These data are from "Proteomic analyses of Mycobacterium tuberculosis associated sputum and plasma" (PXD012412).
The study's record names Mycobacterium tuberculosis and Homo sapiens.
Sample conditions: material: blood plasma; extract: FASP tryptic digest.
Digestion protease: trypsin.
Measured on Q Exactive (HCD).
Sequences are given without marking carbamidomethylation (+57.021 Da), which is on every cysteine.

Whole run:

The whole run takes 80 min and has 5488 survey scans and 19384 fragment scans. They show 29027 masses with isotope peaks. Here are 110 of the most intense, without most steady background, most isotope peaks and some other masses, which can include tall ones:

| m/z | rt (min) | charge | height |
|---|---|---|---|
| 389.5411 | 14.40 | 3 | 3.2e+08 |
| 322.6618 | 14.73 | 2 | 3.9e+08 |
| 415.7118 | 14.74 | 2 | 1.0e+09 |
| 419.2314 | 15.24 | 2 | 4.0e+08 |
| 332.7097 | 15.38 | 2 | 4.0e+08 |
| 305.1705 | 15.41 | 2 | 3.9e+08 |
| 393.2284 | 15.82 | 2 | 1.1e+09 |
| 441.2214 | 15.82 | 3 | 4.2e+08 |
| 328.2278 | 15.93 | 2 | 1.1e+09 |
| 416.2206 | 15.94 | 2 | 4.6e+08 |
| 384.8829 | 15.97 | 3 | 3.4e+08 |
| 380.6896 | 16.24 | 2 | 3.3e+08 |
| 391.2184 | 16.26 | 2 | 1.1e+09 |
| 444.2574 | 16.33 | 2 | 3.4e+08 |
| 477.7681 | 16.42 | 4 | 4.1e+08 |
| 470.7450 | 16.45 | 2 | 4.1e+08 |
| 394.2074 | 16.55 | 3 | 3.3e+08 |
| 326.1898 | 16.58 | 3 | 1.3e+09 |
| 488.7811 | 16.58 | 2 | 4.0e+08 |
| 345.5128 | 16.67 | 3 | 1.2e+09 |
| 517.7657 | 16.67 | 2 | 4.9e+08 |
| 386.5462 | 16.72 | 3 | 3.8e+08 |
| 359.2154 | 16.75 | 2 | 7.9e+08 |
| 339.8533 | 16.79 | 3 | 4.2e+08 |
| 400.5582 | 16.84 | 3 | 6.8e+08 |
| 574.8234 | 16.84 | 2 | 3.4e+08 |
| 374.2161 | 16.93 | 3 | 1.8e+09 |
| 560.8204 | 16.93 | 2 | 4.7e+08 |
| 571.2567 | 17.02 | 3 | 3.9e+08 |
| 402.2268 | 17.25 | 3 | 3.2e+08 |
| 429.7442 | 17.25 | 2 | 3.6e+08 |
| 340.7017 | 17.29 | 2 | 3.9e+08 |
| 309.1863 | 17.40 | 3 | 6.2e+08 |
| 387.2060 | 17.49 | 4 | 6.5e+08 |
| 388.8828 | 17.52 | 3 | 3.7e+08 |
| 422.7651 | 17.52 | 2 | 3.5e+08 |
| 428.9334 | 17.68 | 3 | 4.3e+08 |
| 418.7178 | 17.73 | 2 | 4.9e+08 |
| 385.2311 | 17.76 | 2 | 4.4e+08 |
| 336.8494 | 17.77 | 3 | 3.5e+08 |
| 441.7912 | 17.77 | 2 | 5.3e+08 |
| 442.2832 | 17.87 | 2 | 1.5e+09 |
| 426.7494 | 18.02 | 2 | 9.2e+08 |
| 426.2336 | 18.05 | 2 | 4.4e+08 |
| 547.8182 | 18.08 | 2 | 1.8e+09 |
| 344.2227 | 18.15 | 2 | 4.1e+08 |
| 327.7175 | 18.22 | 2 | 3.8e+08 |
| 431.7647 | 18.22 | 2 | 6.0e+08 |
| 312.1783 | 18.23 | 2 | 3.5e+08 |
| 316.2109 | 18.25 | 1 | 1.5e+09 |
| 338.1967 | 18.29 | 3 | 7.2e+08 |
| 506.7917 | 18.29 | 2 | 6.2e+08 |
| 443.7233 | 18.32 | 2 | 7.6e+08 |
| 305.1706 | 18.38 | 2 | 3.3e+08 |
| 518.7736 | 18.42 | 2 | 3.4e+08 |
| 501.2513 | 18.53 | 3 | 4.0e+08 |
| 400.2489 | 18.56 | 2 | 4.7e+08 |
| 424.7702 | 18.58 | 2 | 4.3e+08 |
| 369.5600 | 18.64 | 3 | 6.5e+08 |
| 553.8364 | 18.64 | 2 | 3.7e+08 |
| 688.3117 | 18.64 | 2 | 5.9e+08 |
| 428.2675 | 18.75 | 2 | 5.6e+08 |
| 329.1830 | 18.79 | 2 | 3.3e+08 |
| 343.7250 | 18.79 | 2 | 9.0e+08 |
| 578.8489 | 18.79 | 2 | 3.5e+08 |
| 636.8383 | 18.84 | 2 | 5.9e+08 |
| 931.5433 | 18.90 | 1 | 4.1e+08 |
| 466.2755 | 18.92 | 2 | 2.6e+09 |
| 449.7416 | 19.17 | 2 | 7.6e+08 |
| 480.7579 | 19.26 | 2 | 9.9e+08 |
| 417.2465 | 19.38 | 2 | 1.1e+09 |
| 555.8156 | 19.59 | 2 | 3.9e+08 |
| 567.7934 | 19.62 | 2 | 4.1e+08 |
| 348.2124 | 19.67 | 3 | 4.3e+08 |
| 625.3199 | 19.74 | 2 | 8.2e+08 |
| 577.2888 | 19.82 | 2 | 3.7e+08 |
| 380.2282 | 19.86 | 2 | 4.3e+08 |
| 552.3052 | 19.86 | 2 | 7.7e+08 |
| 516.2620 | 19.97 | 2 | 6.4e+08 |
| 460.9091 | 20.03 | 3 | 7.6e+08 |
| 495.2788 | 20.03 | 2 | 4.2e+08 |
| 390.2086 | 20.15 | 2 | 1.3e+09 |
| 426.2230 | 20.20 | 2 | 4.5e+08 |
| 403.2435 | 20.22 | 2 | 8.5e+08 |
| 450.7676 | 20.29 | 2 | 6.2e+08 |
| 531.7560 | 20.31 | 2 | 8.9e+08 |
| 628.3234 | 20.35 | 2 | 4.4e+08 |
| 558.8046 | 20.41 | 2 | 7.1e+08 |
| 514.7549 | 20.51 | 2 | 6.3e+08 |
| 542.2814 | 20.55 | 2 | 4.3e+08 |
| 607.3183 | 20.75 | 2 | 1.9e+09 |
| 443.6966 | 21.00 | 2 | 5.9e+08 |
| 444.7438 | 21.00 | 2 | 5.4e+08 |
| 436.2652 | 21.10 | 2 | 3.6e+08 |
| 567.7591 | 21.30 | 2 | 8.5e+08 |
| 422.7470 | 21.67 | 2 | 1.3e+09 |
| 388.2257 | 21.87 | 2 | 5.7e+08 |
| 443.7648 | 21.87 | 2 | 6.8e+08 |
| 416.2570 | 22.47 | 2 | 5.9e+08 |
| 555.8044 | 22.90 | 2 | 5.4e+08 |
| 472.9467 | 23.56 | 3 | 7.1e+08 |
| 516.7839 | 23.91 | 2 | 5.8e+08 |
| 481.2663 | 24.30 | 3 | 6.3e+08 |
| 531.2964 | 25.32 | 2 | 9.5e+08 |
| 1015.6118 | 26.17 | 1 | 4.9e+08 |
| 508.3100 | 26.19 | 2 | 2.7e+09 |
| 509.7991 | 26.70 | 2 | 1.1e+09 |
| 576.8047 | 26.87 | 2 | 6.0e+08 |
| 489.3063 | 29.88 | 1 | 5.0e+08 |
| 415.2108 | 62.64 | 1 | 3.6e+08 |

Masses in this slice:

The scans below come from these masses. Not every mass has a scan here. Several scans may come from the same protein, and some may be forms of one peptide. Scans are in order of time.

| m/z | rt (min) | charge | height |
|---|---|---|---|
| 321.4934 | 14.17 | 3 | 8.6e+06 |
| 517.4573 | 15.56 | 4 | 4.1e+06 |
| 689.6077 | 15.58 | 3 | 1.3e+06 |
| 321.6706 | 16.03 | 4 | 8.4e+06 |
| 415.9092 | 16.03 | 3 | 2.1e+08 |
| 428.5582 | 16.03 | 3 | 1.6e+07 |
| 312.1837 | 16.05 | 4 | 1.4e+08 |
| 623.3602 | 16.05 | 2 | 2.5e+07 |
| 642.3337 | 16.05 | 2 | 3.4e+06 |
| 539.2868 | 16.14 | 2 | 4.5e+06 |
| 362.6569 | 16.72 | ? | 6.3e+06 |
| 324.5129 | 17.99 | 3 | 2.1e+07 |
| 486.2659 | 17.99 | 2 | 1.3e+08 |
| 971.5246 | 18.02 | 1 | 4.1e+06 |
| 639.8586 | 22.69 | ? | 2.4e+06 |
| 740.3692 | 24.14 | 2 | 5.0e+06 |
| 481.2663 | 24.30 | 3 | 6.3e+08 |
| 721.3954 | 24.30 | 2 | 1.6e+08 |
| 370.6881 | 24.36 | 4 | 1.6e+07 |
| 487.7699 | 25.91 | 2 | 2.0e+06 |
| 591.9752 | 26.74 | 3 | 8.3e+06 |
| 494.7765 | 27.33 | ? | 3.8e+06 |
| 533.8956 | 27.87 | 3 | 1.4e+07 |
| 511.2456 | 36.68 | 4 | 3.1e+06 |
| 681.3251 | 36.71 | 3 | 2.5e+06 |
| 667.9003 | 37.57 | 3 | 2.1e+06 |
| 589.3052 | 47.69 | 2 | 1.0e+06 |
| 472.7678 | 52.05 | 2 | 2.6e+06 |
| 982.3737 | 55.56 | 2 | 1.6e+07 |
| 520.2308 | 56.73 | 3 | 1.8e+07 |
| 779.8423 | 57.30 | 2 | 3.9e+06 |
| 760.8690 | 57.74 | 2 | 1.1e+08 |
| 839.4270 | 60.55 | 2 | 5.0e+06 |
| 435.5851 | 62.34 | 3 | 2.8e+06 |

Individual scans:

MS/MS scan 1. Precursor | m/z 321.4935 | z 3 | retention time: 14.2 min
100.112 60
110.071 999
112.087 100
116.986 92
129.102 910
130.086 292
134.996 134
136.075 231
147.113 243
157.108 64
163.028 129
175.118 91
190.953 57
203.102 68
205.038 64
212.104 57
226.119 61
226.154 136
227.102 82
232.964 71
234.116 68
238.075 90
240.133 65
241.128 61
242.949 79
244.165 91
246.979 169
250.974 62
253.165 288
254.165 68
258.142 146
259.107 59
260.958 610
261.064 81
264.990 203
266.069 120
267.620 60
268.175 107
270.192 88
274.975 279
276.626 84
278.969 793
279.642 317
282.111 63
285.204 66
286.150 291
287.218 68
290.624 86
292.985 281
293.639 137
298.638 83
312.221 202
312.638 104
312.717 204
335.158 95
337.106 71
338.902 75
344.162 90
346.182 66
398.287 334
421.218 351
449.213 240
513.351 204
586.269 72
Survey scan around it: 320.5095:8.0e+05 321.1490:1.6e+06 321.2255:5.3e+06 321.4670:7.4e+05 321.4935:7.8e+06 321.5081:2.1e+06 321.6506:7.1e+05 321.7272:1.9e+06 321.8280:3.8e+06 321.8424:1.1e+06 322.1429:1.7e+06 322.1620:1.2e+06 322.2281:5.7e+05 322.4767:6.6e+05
Proposed peptide: REYHTEK (98%)
Source protein: Fibrinogen alpha chain (FGA, P02671)
Assigned peaks:
110.071  imm H
112.087  imm R-NH3
129.102  y1-H2O
130.086  y1-NH3
136.075  imm Y
147.113  y1
258.142  y2-H2O
286.150  b2
293.639  b4++
335.158  b5-H2O++
344.162  b5++
421.218  a3
449.213  b3
586.269  b4

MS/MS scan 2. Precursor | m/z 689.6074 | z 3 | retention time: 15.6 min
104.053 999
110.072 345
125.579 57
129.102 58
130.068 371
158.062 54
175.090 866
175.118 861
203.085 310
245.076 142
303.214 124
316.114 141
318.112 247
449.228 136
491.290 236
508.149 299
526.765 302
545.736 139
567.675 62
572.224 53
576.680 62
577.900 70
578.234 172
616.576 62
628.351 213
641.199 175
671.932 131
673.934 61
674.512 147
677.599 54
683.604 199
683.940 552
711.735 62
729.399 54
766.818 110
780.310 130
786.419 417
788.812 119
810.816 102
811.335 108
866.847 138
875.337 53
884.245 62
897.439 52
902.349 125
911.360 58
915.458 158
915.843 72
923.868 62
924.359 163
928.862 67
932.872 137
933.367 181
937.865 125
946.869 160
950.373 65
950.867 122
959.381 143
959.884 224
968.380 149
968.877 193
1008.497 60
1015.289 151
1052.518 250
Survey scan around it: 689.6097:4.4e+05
Proposed peptide: MADEAGSEADHEGTHSTKR with a calcium ion in place of two protons (+37.947 Da); the site is not settled (90%)
Source protein: Fibrinogen alpha chain (FGA, P02671)
Assigned peaks:
104.053  imm M
110.072  imm H
175.090  a2
175.118  y1
203.085  b2
245.076  int. DE
303.214  y2
316.114  int. ADE
318.112  b3
449.228  y8-H2O++
491.290  y4
526.765  y9++
567.675  b11-H2O++
576.680  b11++
628.351  y5
641.199  b12++
683.604  precursor-H2O+++
683.940  precursor-NH3+++
729.399  y6
786.419  y7
866.847  y16-NH3++
897.439  y8-H2O
915.458  y8
923.868  y17-H2O++
924.359  y17-NH3++
932.872  y17++
933.367  y17++ 13C
959.381  y18-H2O++
959.884  y18-NH3++
968.380  y18++
968.877  y18++ 13C
1015.289  b10
1052.518  y9

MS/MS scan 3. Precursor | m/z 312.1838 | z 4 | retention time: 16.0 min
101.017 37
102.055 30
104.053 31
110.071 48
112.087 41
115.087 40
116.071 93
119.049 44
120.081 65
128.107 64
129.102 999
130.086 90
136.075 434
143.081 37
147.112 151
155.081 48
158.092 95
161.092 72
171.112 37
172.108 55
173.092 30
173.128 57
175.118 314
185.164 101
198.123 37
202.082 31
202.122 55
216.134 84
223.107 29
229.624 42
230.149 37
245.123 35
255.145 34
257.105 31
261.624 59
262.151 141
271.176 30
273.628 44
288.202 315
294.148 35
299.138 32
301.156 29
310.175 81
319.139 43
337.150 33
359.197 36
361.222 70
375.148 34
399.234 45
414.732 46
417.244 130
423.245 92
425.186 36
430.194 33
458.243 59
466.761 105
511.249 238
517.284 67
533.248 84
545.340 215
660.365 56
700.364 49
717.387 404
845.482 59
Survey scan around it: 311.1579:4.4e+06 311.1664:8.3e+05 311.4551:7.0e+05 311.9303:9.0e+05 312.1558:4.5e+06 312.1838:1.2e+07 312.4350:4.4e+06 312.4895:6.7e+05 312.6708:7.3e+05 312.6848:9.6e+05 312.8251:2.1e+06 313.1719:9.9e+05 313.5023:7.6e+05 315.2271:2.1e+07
Proposed peptide: LVTSKGDKELR (99%)
Source protein: Fibrinogen alpha chain (FGA, P02671)
Assigned peaks:
102.055  imm E
112.087  imm R-NH3
158.092  y1-NH3
175.118  y1
185.164  a2
271.176  y2-NH3
288.202  y2
359.197  y6++
399.234  y3-H2O
414.732  y7-NH3++
417.244  y3
423.245  y7++
430.194  int. GDKE
458.243  y8-NH3++
466.761  y8++
517.284  y9++
545.340  y4
660.365  y5
700.364  y6-NH3
717.387  y6
845.482  y7

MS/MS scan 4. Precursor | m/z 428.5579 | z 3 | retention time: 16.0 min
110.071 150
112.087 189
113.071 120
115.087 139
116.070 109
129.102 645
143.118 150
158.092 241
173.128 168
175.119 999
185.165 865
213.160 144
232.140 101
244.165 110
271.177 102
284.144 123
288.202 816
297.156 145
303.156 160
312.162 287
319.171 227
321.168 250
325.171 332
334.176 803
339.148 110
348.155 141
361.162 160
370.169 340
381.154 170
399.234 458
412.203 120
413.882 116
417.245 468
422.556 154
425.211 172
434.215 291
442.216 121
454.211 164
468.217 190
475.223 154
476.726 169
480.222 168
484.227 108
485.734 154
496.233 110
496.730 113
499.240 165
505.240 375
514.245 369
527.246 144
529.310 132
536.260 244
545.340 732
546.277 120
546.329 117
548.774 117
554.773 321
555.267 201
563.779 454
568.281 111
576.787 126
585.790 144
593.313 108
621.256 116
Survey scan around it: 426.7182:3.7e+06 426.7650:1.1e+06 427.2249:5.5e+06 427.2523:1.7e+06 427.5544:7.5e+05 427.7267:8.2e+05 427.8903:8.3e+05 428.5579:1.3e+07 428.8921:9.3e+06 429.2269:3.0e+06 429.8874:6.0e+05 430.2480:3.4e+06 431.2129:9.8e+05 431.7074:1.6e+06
Compared with scan 3, the neutral mass is about 37.95 Da heavier. Recurring here: that scan's y1, y2, y3 and y4. Moved by the same mass, divided by the ion's charge: scan 3's y7++ to 442.216, y8++ to 485.734, y9++ to 536.260.
Proposed peptide: LVTSKGDKELR and a calcium ion in place of two protons (+37.947 Da), position not fixed by the fragments (90%)
Source protein: Fibrinogen alpha chain (FGA, P02671)
Assigned peaks:
112.087  imm R-NH3
158.092  y1-NH3
175.119  y1
185.165  a2
213.160  b2
271.177  y2-NH3
288.202  y2
361.162  b7-H2O++
370.169  b7++
399.234  y3-H2O
417.245  y3
422.556  precursor-H2O+++
425.211  b8-H2O++
434.215  b8++
442.216  y7++
476.726  y8-H2O++
485.734  y8++
536.260  y9++
545.340  y4
546.277  b10-H2O++
576.787  y10-H2O++
585.790  y10++

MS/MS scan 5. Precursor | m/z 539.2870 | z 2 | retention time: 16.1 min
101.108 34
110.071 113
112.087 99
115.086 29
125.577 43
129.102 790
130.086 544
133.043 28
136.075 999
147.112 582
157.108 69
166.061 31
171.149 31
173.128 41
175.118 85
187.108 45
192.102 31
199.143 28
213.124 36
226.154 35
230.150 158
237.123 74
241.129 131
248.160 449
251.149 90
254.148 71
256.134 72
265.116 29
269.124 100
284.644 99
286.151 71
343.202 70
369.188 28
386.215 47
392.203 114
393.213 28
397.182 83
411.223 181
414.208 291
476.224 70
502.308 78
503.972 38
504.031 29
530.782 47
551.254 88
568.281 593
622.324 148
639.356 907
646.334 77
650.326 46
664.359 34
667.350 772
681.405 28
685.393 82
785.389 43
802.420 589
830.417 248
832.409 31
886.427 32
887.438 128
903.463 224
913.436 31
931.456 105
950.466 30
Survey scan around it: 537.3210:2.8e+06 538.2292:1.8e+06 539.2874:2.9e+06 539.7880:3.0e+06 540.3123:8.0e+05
Proposed peptide: REQPGVYTK (99%)
Source protein: Plasma kallikrein (KLKB1, P03952)
Assigned peaks:
101.108  imm K
112.087  imm R-NH3
129.102  y1-H2O
130.086  y1-NH3
136.075  imm Y
147.112  y1
230.150  y2-H2O
237.123  int. YT-CO
248.160  y2
254.148  int. PGV
256.134  b4++
265.116  int. YT
269.124  b2-NH3
284.644  b5++
286.151  b2
386.215  a3
393.213  y3-H2O
397.182  b3-NH3
411.223  y3
414.208  b3
551.254  b5-NH3
568.281  b5
639.356  a6
650.326  b6-NH3
664.359  y6
667.350  b6
802.420  a7
830.417  b7
903.463  y8-H2O
931.456  b8

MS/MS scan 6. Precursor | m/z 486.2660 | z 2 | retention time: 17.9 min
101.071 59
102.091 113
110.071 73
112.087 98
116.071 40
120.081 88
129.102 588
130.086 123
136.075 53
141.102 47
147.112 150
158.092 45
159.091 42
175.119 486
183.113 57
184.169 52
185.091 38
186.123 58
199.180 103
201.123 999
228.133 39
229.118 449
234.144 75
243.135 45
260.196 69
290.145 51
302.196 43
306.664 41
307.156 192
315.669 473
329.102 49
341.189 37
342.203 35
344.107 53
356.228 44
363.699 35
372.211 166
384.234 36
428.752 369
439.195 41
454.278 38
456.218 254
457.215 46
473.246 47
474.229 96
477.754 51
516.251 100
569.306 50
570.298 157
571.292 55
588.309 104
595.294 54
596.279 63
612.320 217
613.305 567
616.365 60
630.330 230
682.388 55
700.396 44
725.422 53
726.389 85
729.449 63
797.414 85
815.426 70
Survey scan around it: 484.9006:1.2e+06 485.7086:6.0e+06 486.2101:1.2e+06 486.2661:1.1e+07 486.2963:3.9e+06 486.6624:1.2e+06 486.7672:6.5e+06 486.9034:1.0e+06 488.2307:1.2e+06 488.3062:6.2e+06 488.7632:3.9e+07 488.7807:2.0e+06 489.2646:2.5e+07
Proposed peptide: DLLPSRDR (98%)
Source protein: Fibrinogen alpha chain (FGA, P02671)
Assigned peaks:
112.087  imm R-NH3
158.092  y1-NH3
175.119  y1
185.091  int. PS
201.123  a2
229.118  b2
290.145  y2
306.664  y5-H2O++
307.156  y5-NH3++
315.669  y5++
342.203  b3
363.699  y6-NH3++
372.211  y6++
428.752  y7++
454.278  int. LPSR
456.218  int. PSRD
477.754  precursor-NH3++
516.251  y4-NH3
612.320  y5-H2O
613.305  y5-NH3
630.330  y5
682.388  b6
726.389  y6-NH3
797.414  b7

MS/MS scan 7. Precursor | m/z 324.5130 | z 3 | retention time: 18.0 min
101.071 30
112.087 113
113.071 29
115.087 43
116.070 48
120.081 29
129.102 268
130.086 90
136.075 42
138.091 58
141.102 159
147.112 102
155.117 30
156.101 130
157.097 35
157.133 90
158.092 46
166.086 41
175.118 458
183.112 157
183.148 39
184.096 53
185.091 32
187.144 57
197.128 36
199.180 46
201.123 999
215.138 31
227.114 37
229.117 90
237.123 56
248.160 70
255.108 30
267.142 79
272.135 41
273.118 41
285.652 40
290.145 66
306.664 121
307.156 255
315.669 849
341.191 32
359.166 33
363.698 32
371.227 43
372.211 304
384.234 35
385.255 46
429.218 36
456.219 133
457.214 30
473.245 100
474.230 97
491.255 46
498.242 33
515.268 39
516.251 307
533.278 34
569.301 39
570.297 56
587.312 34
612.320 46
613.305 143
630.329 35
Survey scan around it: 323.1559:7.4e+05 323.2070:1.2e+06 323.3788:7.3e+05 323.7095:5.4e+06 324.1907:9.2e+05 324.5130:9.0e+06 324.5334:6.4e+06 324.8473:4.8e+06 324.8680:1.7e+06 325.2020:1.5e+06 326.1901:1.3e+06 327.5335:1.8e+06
Same neutral mass as scan 6, in a different charge state and at about the same time. The peaks in common include that scan's b2, y1, y2, y5, y5++ and y6++.
Proposed peptide: DLLPSRDR (99%)
Source protein: Fibrinogen alpha chain (FGA, P02671)
Assigned peaks:
112.087  imm R-NH3
157.097  int. PS-CO
158.092  y1-NH3
175.118  y1
185.091  int. PS
201.123  a2
229.117  b2
267.142  y4++
272.135  y2-H2O
273.118  y2-NH3
290.145  y2
306.664  y5-H2O++
307.156  y5-NH3++
315.669  y5++
341.191  int. PSR
359.166  int. SRD
363.698  y6-NH3++
372.211  y6++
429.218  y3-NH3
456.219  int. PSRD
515.268  y4-H2O
516.251  y4-NH3
533.278  y4
612.320  y5-H2O
613.305  y5-NH3
630.329  y5

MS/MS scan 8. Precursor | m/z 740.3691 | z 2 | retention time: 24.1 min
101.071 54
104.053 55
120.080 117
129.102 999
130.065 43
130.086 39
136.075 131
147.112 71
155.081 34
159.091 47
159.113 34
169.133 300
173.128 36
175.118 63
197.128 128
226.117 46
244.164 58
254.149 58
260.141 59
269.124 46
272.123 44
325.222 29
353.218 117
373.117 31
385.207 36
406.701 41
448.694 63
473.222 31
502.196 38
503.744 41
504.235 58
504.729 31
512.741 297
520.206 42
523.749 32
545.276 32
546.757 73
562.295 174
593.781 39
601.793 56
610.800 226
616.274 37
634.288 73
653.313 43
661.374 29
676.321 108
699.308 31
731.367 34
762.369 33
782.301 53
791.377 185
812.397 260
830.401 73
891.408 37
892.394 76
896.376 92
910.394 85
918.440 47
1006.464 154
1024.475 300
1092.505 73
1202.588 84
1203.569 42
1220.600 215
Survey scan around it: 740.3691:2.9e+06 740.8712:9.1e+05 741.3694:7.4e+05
Proposed peptide: unassigned

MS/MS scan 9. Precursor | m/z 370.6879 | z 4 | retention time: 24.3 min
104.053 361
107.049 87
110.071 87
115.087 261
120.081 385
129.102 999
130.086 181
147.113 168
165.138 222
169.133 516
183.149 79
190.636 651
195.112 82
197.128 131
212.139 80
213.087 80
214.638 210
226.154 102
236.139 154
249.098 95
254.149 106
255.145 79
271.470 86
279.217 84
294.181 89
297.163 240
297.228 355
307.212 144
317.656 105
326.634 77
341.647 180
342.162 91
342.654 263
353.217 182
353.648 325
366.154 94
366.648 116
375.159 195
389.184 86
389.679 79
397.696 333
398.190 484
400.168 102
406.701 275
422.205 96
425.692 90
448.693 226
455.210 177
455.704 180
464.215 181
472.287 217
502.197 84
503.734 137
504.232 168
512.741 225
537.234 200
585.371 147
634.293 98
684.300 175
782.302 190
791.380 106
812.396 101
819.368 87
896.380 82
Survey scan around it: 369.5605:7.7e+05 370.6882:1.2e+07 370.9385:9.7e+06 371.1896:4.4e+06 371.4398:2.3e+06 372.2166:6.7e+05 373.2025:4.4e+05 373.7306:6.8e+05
Proposed peptide: MKPVPDLVPGNFK with a calcium ion in place of two protons (+37.947 Da) (unlocalised) (90%)
Source protein: Fibrinogen alpha chain (FGA, P02671)
Assigned peaks:
104.053  imm M
120.081  imm F
129.102  y1-H2O
130.086  y1-NH3
147.113  y1
254.149  int. VPG
294.181  y2
353.648  b6++
455.210  y8-H2O++
455.704  y8-NH3++
464.215  y8++
503.734  y9-H2O++
504.232  y9-NH3++
512.741  y9++
791.380  a7
819.368  b7

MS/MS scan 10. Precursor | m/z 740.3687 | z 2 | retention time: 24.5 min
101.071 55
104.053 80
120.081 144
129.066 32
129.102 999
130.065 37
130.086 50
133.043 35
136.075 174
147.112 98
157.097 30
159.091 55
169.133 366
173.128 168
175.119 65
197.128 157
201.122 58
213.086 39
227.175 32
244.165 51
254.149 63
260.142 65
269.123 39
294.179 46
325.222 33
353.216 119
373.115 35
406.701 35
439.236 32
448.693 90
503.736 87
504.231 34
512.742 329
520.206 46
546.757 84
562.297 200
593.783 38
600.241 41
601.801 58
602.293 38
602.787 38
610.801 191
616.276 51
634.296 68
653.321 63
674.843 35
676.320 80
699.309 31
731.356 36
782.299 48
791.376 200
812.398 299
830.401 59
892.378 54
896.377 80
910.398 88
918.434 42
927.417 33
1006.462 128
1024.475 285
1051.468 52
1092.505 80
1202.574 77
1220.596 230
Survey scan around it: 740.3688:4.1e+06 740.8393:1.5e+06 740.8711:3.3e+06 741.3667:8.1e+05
Proposed peptide: unknown

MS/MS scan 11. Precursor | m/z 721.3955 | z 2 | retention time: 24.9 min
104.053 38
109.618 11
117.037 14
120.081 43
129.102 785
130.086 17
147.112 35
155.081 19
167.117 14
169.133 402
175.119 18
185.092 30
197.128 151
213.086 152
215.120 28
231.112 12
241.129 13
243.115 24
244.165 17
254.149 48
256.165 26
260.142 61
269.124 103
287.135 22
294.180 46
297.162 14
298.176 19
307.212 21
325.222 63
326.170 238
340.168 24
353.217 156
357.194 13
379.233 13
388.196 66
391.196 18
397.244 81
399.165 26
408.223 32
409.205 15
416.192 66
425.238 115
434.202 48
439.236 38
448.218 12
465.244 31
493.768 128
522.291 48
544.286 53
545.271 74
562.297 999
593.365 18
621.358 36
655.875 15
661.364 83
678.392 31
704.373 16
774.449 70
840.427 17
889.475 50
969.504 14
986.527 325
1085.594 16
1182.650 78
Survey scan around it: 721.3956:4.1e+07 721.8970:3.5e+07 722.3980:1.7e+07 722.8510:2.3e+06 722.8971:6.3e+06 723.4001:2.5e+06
Relative to scan 9, this peptide measures about 37.95 Da lighter. The peaks in common include scan 9's y1 and y2. Moved by the same mass, divided by the ion's charge: scan 9's y9++ to 493.768.
Proposed peptide: MKPVPDLVPGNFK (99%)
Source protein: Fibrinogen alpha chain (FGA, P02671)
Assigned peaks:
104.053  imm M
120.081  imm F
129.102  y1-H2O
130.086  y1-NH3
147.112  y1
155.081  int. PG
169.133  int. PV-CO
185.092  int. PD-CO
197.128  int. PV
213.086  int. PD
243.115  b2-NH3
254.149  int. VPG
260.142  b2
269.124  int. PGN
294.180  y2
325.222  int. KPV
326.170  int. PDL
340.168  b3-NH3
357.194  b3
391.196  y3-NH3
408.223  y3
409.205  int. PVPD
416.192  int. PGNF
425.238  int. VPDL
439.236  b4-NH3
448.218  y4-NH3
465.244  y4
493.768  y9++
522.291  int. PVPDL
545.271  y5-NH3
562.297  y5
621.358  int. PVPDLV
655.875  y12++
661.364  y6
774.449  y7
889.475  y8
969.504  y9-NH3
986.527  y9
1085.594  y10
1182.650  y11

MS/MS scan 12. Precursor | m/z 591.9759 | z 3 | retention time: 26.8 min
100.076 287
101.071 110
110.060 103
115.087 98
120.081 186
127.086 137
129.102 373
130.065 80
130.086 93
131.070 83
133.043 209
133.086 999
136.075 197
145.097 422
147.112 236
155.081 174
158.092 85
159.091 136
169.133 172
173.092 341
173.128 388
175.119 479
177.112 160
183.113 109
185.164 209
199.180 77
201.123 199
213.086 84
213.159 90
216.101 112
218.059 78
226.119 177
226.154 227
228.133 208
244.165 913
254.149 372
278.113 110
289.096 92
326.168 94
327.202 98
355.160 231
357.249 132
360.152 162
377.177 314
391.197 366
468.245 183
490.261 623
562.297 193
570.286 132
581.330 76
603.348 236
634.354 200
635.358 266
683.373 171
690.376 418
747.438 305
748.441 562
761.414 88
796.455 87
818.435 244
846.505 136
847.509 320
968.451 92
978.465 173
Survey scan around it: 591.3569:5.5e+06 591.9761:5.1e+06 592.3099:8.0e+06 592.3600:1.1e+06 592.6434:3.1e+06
Proposed peptide: KSPQELLCGASLISDR (99%)
Source protein: Prothrombin (F2, P00734)
Assigned peaks:
101.071  imm Q
133.043  imm C(cam)
158.092  y1-NH3
175.119  y1
289.096  int. CGA
355.160  int. PQE
360.152  y3-NH3
377.177  y3
468.245  int. PQEL
490.261  y4
570.286  b5
581.330  int. PQELL
603.348  y5
683.373  b6
690.376  y6
761.414  y7
796.455  b7
818.435  y8
978.465  y9

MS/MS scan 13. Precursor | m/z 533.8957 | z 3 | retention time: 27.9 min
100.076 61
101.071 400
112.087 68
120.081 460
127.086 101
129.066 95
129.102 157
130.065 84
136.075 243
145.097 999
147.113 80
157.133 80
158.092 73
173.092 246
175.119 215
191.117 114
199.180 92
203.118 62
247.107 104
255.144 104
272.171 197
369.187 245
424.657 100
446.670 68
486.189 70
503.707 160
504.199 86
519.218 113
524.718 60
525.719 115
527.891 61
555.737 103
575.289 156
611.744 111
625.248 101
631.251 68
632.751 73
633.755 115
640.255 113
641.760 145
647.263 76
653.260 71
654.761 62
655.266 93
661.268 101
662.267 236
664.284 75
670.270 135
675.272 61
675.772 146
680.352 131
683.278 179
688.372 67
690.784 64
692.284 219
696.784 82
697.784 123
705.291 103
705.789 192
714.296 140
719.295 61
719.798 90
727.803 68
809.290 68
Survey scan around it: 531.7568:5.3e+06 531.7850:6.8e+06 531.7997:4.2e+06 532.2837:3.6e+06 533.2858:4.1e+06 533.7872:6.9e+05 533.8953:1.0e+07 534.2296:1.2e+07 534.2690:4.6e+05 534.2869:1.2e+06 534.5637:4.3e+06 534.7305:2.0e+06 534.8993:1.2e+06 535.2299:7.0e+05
Proposed peptide: TATSEYQTFFNPR plus a calcium ion in place of two protons (+37.947 Da), site not determined (40%)
Source protein: Prothrombin (F2, P00734), if the peptide is right
Assigned peaks:
101.071  imm Q
112.087  imm R-NH3
120.081  imm F
136.075  imm Y
145.097  a2
158.092  y1-NH3
173.092  b2
175.119  y1
255.144  y2-NH3
272.171  y2
369.187  y3-NH3
527.891  precursor-H2O+++
611.744  y9-NH3++
655.266  y10-NH3++
680.352  y5
705.291  y11-H2O++
705.789  y11-NH3++
714.296  y11++

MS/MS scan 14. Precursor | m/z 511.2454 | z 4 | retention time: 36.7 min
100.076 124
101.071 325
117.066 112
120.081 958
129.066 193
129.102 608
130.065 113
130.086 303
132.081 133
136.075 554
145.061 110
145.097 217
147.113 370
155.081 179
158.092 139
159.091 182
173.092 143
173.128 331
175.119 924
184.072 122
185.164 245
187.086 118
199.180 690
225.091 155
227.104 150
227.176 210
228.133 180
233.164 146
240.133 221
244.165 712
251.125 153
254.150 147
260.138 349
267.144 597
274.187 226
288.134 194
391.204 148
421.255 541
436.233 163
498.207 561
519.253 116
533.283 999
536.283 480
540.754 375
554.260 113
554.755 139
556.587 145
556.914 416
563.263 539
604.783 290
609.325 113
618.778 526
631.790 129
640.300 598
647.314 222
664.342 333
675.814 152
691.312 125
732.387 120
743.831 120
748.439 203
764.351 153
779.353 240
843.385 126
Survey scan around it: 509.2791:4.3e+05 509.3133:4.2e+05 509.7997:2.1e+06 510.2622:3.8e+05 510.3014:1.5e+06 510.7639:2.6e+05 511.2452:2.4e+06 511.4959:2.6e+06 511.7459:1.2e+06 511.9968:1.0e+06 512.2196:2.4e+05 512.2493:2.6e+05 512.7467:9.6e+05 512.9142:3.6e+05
Proposed peptide: GSLVQASEANLQAAQDFVR, carrying a calcium ion in place of two protons (+37.947 Da) at an undetermined site (90%)
Source protein: Inter-alpha-trypsin inhibitor heavy chain H1 (ITIH1, P19827)
Assigned peaks:
101.071  imm Q
117.066  a2
120.081  imm F
145.061  b2
158.092  y1-NH3
175.119  y1
240.133  b3-H2O
274.187  y2
421.255  y3
519.253  y4-NH3
536.283  y4
647.314  y5-NH3
664.342  y5
691.312  y12-H2O++
743.831  y13++
779.353  y14++
843.385  y15++

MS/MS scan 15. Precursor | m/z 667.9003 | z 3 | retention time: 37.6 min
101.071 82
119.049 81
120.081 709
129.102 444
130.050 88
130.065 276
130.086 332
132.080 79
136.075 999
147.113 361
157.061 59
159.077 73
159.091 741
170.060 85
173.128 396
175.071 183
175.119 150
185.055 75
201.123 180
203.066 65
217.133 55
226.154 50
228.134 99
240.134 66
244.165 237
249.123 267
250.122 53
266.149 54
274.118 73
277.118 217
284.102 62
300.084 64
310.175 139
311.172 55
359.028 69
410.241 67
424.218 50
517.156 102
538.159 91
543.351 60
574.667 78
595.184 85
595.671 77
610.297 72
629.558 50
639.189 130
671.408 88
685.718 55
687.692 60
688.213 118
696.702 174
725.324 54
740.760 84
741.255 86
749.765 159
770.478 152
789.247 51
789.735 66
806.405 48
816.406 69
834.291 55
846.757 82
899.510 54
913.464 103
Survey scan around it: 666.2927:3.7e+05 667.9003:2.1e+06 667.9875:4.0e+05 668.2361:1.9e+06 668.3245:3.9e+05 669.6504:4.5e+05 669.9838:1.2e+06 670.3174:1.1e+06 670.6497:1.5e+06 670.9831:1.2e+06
Proposed peptide: DSDWPFCSDEDWNYK plus a calcium ion in place of two protons (+37.947 Da), site not determined (90%)
Source protein: Fibrinogen alpha chain (FGA, P02671)
Assigned peaks:
120.081  imm F
129.102  y1-H2O
130.086  y1-NH3
136.075  imm Y
147.113  y1
159.091  imm W
175.071  a2
185.055  b2-H2O
203.066  b2
300.084  b3-H2O
310.175  y2
424.218  y3
610.297  y4
629.558  y14+++
725.324  y5
740.760  y11-H2O++
741.255  y11-NH3++
749.765  y11++
834.291  y12-NH3++

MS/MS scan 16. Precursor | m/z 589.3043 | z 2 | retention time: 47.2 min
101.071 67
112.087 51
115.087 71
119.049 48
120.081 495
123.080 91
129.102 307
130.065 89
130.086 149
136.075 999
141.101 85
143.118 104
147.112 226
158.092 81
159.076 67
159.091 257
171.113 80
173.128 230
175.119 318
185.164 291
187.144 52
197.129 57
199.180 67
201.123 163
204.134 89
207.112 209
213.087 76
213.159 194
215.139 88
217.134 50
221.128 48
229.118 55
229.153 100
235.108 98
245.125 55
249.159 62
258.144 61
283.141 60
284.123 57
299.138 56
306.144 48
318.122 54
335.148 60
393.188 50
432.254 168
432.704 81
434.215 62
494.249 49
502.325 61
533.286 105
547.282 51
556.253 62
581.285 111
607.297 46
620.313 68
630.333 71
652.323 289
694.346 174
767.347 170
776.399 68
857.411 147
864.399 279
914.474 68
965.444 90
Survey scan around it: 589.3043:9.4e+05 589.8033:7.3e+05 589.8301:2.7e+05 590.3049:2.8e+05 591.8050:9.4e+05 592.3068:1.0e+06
Proposed peptide: VLTPDAFVCR (99%)
Source protein: Plasma kallikrein (KLKB1, P03952)
Assigned peaks:
112.087  imm R-NH3
120.081  imm F
158.092  y1-NH3
175.119  y1
185.164  a2
213.159  b2
284.123  int. PDA
318.122  y2-NH3
335.148  y2
432.704  y7++
434.215  y3
581.285  y4
652.323  y5
767.347  y6
864.399  y7
965.444  y8

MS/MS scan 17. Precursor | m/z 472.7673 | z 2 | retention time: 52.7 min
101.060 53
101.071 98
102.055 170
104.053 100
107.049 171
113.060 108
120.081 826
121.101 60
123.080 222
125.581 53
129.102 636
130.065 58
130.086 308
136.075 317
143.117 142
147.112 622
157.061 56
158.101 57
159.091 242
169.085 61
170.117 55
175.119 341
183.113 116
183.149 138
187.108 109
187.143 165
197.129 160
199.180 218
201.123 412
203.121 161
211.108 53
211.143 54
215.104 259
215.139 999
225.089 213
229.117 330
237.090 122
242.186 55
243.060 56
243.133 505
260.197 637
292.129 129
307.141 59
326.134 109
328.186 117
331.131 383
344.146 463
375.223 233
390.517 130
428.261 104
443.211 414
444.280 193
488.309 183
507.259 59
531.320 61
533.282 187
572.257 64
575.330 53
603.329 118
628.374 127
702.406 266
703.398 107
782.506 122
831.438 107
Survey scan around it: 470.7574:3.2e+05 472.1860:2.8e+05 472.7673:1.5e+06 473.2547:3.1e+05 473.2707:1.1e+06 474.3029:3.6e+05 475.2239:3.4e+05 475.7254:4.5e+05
Proposed peptide: LEVDIDIK (99%)
Source protein: Fibrinogen alpha chain (FGA, P02671)
Assigned peaks:
102.055  imm E
129.102  y1-H2O
130.086  y1-NH3
147.112  y1
215.139  a2
242.186  y2-H2O
243.133  b2
260.197  y2
326.134  int. EVD-H2O
328.186  int. VDI
344.146  int. EVD
375.223  y3
443.211  int. VDID
488.309  y4
603.329  y5
702.406  y6
831.438  y7

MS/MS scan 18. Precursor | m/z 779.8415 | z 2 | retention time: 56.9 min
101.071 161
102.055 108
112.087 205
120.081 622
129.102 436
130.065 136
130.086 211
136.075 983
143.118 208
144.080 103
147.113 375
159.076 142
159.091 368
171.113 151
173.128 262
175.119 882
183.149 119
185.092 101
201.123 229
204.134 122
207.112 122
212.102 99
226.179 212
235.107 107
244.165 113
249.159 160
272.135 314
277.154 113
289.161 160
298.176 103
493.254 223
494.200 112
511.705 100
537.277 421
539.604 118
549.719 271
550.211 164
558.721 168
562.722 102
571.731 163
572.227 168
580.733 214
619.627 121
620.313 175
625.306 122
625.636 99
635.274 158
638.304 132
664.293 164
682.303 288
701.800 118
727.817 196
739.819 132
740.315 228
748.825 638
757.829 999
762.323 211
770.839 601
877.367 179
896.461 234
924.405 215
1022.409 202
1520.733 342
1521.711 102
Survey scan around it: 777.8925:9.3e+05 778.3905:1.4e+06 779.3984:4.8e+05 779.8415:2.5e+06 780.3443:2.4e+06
Proposed peptide: GLIDEVNQDFTNR with a calcium ion in place of two protons (+37.947 Da) (unlocalised) (25%)
Source protein: Fibrinogen alpha chain (FGA, P02671), if the peptide is right
Assigned peaks:
101.071  imm Q
102.055  imm E
112.087  imm R-NH3
120.081  imm F
143.118  a2
171.113  b2
175.119  y1
272.135  y2-NH3
289.161  y2
537.277  y4
635.274  y5-NH3
770.839  precursor-H2O++
1022.409  b9

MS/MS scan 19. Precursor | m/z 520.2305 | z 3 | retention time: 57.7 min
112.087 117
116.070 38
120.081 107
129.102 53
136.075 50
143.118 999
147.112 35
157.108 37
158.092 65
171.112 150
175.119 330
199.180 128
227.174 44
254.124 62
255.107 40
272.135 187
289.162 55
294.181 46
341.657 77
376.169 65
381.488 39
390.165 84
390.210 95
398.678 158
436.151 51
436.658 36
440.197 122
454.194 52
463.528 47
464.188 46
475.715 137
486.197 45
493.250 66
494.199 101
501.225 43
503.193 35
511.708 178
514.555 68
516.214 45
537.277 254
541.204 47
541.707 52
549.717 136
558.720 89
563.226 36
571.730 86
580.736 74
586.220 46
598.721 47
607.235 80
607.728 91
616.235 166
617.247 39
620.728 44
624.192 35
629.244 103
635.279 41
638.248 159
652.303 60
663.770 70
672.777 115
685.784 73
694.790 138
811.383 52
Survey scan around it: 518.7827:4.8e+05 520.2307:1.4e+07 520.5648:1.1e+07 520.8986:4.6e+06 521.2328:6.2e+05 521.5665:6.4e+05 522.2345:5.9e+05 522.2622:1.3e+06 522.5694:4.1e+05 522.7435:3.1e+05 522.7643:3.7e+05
Proposed peptide: GLIDEVNQDFTNR with a calcium ion in place of two protons (+37.947 Da); the site is not settled (90%)
Source protein: Fibrinogen alpha chain (FGA, P02671)
Assigned peaks:
112.087  imm R-NH3
120.081  imm F
143.118  a2
157.108  y1-H2O
158.092  y1-NH3
171.112  b2
175.119  y1
199.180  int. LI-CO
227.174  int. LI
272.135  y2-NH3
289.162  y2
390.210  y3
463.528  y11+++
501.225  y12+++
514.555  precursor-NH3+++
537.277  y4
571.730  y9-H2O++
580.736  y9++
629.244  y10-H2O++
635.279  y5-NH3
638.248  y10++
652.303  y5
685.784  y11-H2O++
694.790  y11++

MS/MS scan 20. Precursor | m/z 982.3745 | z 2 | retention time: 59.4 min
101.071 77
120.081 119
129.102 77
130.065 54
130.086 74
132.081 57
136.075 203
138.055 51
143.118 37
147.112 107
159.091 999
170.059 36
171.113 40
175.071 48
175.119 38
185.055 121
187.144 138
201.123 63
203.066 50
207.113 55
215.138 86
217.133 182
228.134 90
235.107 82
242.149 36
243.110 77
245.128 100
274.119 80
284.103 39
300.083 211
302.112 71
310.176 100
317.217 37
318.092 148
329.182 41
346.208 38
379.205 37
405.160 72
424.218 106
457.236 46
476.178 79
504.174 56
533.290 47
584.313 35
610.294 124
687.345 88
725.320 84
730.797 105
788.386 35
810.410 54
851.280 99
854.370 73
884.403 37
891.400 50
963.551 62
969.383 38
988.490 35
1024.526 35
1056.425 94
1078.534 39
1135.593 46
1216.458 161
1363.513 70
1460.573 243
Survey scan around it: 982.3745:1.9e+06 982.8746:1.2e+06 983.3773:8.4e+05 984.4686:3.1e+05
Relative to scan 15, this peptide measures about 37.94 Da lighter. Recurring here: that scan's b2, y1, y2, y3, y4 and y5. Shifted by that mass, divided by the ion's charge: that scan's y11++ to 730.797.
Proposed peptide: DSDWPFCSDEDWNYK (99%)
Source protein: Fibrinogen alpha chain (FGA, P02671)
Assigned peaks:
120.081  imm F
129.102  y1-H2O
130.086  y1-NH3
136.075  imm Y
147.112  y1
159.091  imm W
175.071  a2
185.055  b2-H2O
203.066  b2
217.133  int. PF-CO
245.128  int. PF
274.119  int. DW-CO
300.083  b3-H2O
302.112  int. DW
310.176  y2
318.092  b3
405.160  int. PFC
424.218  y3
476.178  a4
504.174  b4
610.294  y4
725.320  y5
730.797  y11++
854.370  y6
969.383  y7
1056.425  y8
1216.458  y9
1363.513  y10
1460.573  y11

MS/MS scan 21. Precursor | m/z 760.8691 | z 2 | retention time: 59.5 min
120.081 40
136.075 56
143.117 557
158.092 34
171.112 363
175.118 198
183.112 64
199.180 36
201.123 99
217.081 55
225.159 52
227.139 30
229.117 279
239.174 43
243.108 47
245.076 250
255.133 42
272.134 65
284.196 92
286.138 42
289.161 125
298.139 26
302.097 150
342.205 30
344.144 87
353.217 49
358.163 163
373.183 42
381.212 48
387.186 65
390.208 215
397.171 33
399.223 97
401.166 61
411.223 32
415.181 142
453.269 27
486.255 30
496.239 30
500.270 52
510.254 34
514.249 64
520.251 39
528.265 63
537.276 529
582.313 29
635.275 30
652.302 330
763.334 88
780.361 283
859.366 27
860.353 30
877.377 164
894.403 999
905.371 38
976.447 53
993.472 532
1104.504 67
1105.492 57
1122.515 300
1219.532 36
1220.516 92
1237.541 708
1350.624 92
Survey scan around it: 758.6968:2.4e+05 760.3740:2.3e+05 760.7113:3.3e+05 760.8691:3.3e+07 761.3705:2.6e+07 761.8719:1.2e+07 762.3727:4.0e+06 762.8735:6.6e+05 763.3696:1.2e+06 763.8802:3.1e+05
Against scan 19, this peptide measures about 37.95 Da lighter. The peaks in common include scan 19's b2, y1, y2, y3, y4 and y5.
Proposed peptide: GLIDEVNQDFTNR (99%)
Source protein: Fibrinogen alpha chain (FGA, P02671)
Assigned peaks:
120.081  imm F
143.117  a2
158.092  y1-NH3
171.112  b2
175.118  y1
201.123  int. ID-CO
217.081  int. DE-CO
229.117  int. ID
243.108  int. NQ
245.076  int. DE
272.134  y2-NH3
284.196  b3
289.161  y2
344.144  int. DEV
373.183  y3-NH3
381.212  b4-H2O
390.208  y3
399.223  b4
500.270  a5
510.254  b5-H2O
520.251  y4-NH3
528.265  b5
537.276  y4
635.275  y5-NH3
652.302  y5
763.334  y6-NH3
780.361  y6
877.377  y7-NH3
894.403  y7
976.447  y8-NH3
993.472  y8
1104.504  y9-H2O
1105.492  y9-NH3
1122.515  y9
1219.532  y10-H2O
1220.516  y10-NH3
1237.541  y10
1350.624  y11

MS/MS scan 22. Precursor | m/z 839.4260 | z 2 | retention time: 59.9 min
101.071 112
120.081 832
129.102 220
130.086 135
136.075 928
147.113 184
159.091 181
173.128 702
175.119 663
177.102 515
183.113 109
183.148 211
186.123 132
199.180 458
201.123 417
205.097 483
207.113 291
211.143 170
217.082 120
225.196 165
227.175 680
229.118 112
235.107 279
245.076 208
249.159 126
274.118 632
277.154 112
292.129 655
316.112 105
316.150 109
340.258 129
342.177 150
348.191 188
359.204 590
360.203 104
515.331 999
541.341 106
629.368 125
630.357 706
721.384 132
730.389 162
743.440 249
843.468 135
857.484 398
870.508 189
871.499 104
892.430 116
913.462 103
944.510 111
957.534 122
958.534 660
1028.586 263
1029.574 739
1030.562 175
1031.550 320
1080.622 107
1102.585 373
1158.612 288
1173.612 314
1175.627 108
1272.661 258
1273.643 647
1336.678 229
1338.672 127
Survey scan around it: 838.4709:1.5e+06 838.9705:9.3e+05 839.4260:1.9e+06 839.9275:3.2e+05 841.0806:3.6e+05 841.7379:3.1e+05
Proposed peptide: GFSLDEATNLN(deam)GGLLR (99%)
Source protein: Inter-alpha-trypsin inhibitor heavy chain H1 (ITIH1, P19827)
Assigned peaks:
120.081  imm F
173.128  int. SL-CO
175.119  y1
177.102  a2
183.113  int. SL-H2O
199.180  int. LL-CO
201.123  int. SL
205.097  b2
207.113  int. FS-CO
217.082  int. DE-CO
227.175  int. LL
229.118  int. LD
235.107  int. FS
245.076  int. DE
274.118  b3-H2O
292.129  b3
316.112  int. DEA
316.150  int. SLD
348.191  int. FSL
515.331  y5
630.357  y6
743.440  y7
857.484  y8
958.534  y9
1029.574  y10
1158.612  y11
1273.643  y12

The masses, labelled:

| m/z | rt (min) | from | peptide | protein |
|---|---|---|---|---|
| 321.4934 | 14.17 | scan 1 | REYHTEK | FGA |
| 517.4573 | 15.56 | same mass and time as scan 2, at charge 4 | MADEAGSEADHEGTHSTKR with a calcium ion in place of two protons (+37.947 Da) (unlocalised) | FGA |
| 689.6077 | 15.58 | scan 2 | MADEAGSEADHEGTHSTKR and a calcium ion in place of two protons (+37.947 Da), position not fixed by the fragments | FGA |
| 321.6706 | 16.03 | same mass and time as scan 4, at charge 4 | LVTSKGDKELR and a calcium ion in place of two protons (+37.947 Da), position not fixed by the fragments | FGA |
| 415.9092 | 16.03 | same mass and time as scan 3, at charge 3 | LVTSKGDKELR | FGA |
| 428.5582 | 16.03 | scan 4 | LVTSKGDKELR, carrying a calcium ion in place of two protons (+37.947 Da) at an undetermined site | FGA |
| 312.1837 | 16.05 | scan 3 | LVTSKGDKELR | FGA |
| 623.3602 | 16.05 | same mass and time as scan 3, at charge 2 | LVTSKGDKELR | FGA |
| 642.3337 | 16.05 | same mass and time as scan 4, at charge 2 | LVTSKGDKELR and a calcium ion in place of two protons (+37.947 Da), position not fixed by the fragments | FGA |
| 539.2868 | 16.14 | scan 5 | REQPGVYTK | KLKB1 |
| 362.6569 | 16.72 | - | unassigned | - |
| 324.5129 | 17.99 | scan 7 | DLLPSRDR | FGA |
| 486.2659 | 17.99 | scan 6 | DLLPSRDR | FGA |
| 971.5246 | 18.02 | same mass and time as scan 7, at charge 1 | DLLPSRDR | FGA |
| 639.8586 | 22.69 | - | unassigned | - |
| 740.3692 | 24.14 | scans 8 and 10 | unassigned | - |
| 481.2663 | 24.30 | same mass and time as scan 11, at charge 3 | MKPVPDLVPGNFK | FGA |
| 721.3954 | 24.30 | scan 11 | MKPVPDLVPGNFK | FGA |
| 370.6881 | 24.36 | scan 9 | MKPVPDLVPGNFK with a calcium ion in place of two protons (+37.947 Da); the site is not settled | FGA |
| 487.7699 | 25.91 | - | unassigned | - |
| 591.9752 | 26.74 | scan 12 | KSPQELLCGASLISDR | F2 |
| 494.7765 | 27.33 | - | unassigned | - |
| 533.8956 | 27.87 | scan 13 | TATSEYQTFFNPR with a calcium ion in place of two protons (+37.947 Da) (unlocalised) (only a guess) | F2, if the peptide is right |
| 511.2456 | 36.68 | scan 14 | GSLVQASEANLQAAQDFVR with a calcium ion in place of two protons (+37.947 Da) (unlocalised) | ITIH1 |
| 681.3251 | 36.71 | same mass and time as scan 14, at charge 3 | GSLVQASEANLQAAQDFVR with a calcium ion in place of two protons (+37.947 Da) (unlocalised) | ITIH1 |
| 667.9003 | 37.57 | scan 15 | DSDWPFCSDEDWNYK and a calcium ion in place of two protons (+37.947 Da), position not fixed by the fragments | FGA |
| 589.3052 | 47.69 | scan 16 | VLTPDAFVCR | KLKB1 |
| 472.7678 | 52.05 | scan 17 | LEVDIDIK | FGA |
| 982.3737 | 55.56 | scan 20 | DSDWPFCSDEDWNYK | FGA |
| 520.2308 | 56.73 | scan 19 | GLIDEVNQDFTNR and a calcium ion in place of two protons (+37.947 Da), position not fixed by the fragments | FGA |
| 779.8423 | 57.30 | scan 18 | GLIDEVNQDFTNR plus a calcium ion in place of two protons (+37.947 Da), site not determined (only a guess) | FGA, if the peptide is right |
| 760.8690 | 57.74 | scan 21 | GLIDEVNQDFTNR | FGA |
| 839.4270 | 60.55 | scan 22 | GFSLDEATNLN(deam)GGLLR | ITIH1 |
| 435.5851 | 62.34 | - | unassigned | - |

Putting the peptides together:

- Scans 1, 2, 3, 4, 6, 7, 9, 11, 15, 17, 19, 20 and 21: 8 peptides of Fibrinogen alpha chain (FGA, P02671). These scans cover residues 49-63, 72-84, 169-176, 211-218, 226-238, 426-443 and 603-621 of its 866 residues. Scan 18 may belong here too.
- Scans 5 and 16: 2 peptides of Plasma kallikrein (KLKB1, P03952). These scans cover residues 219-228 and 605-613 of its 638 residues.
- Scans 14 and 22: 2 peptides of Inter-alpha-trypsin inhibitor heavy chain H1 (ITIH1, P19827). These scans cover residues 342-376 of its 911 residues.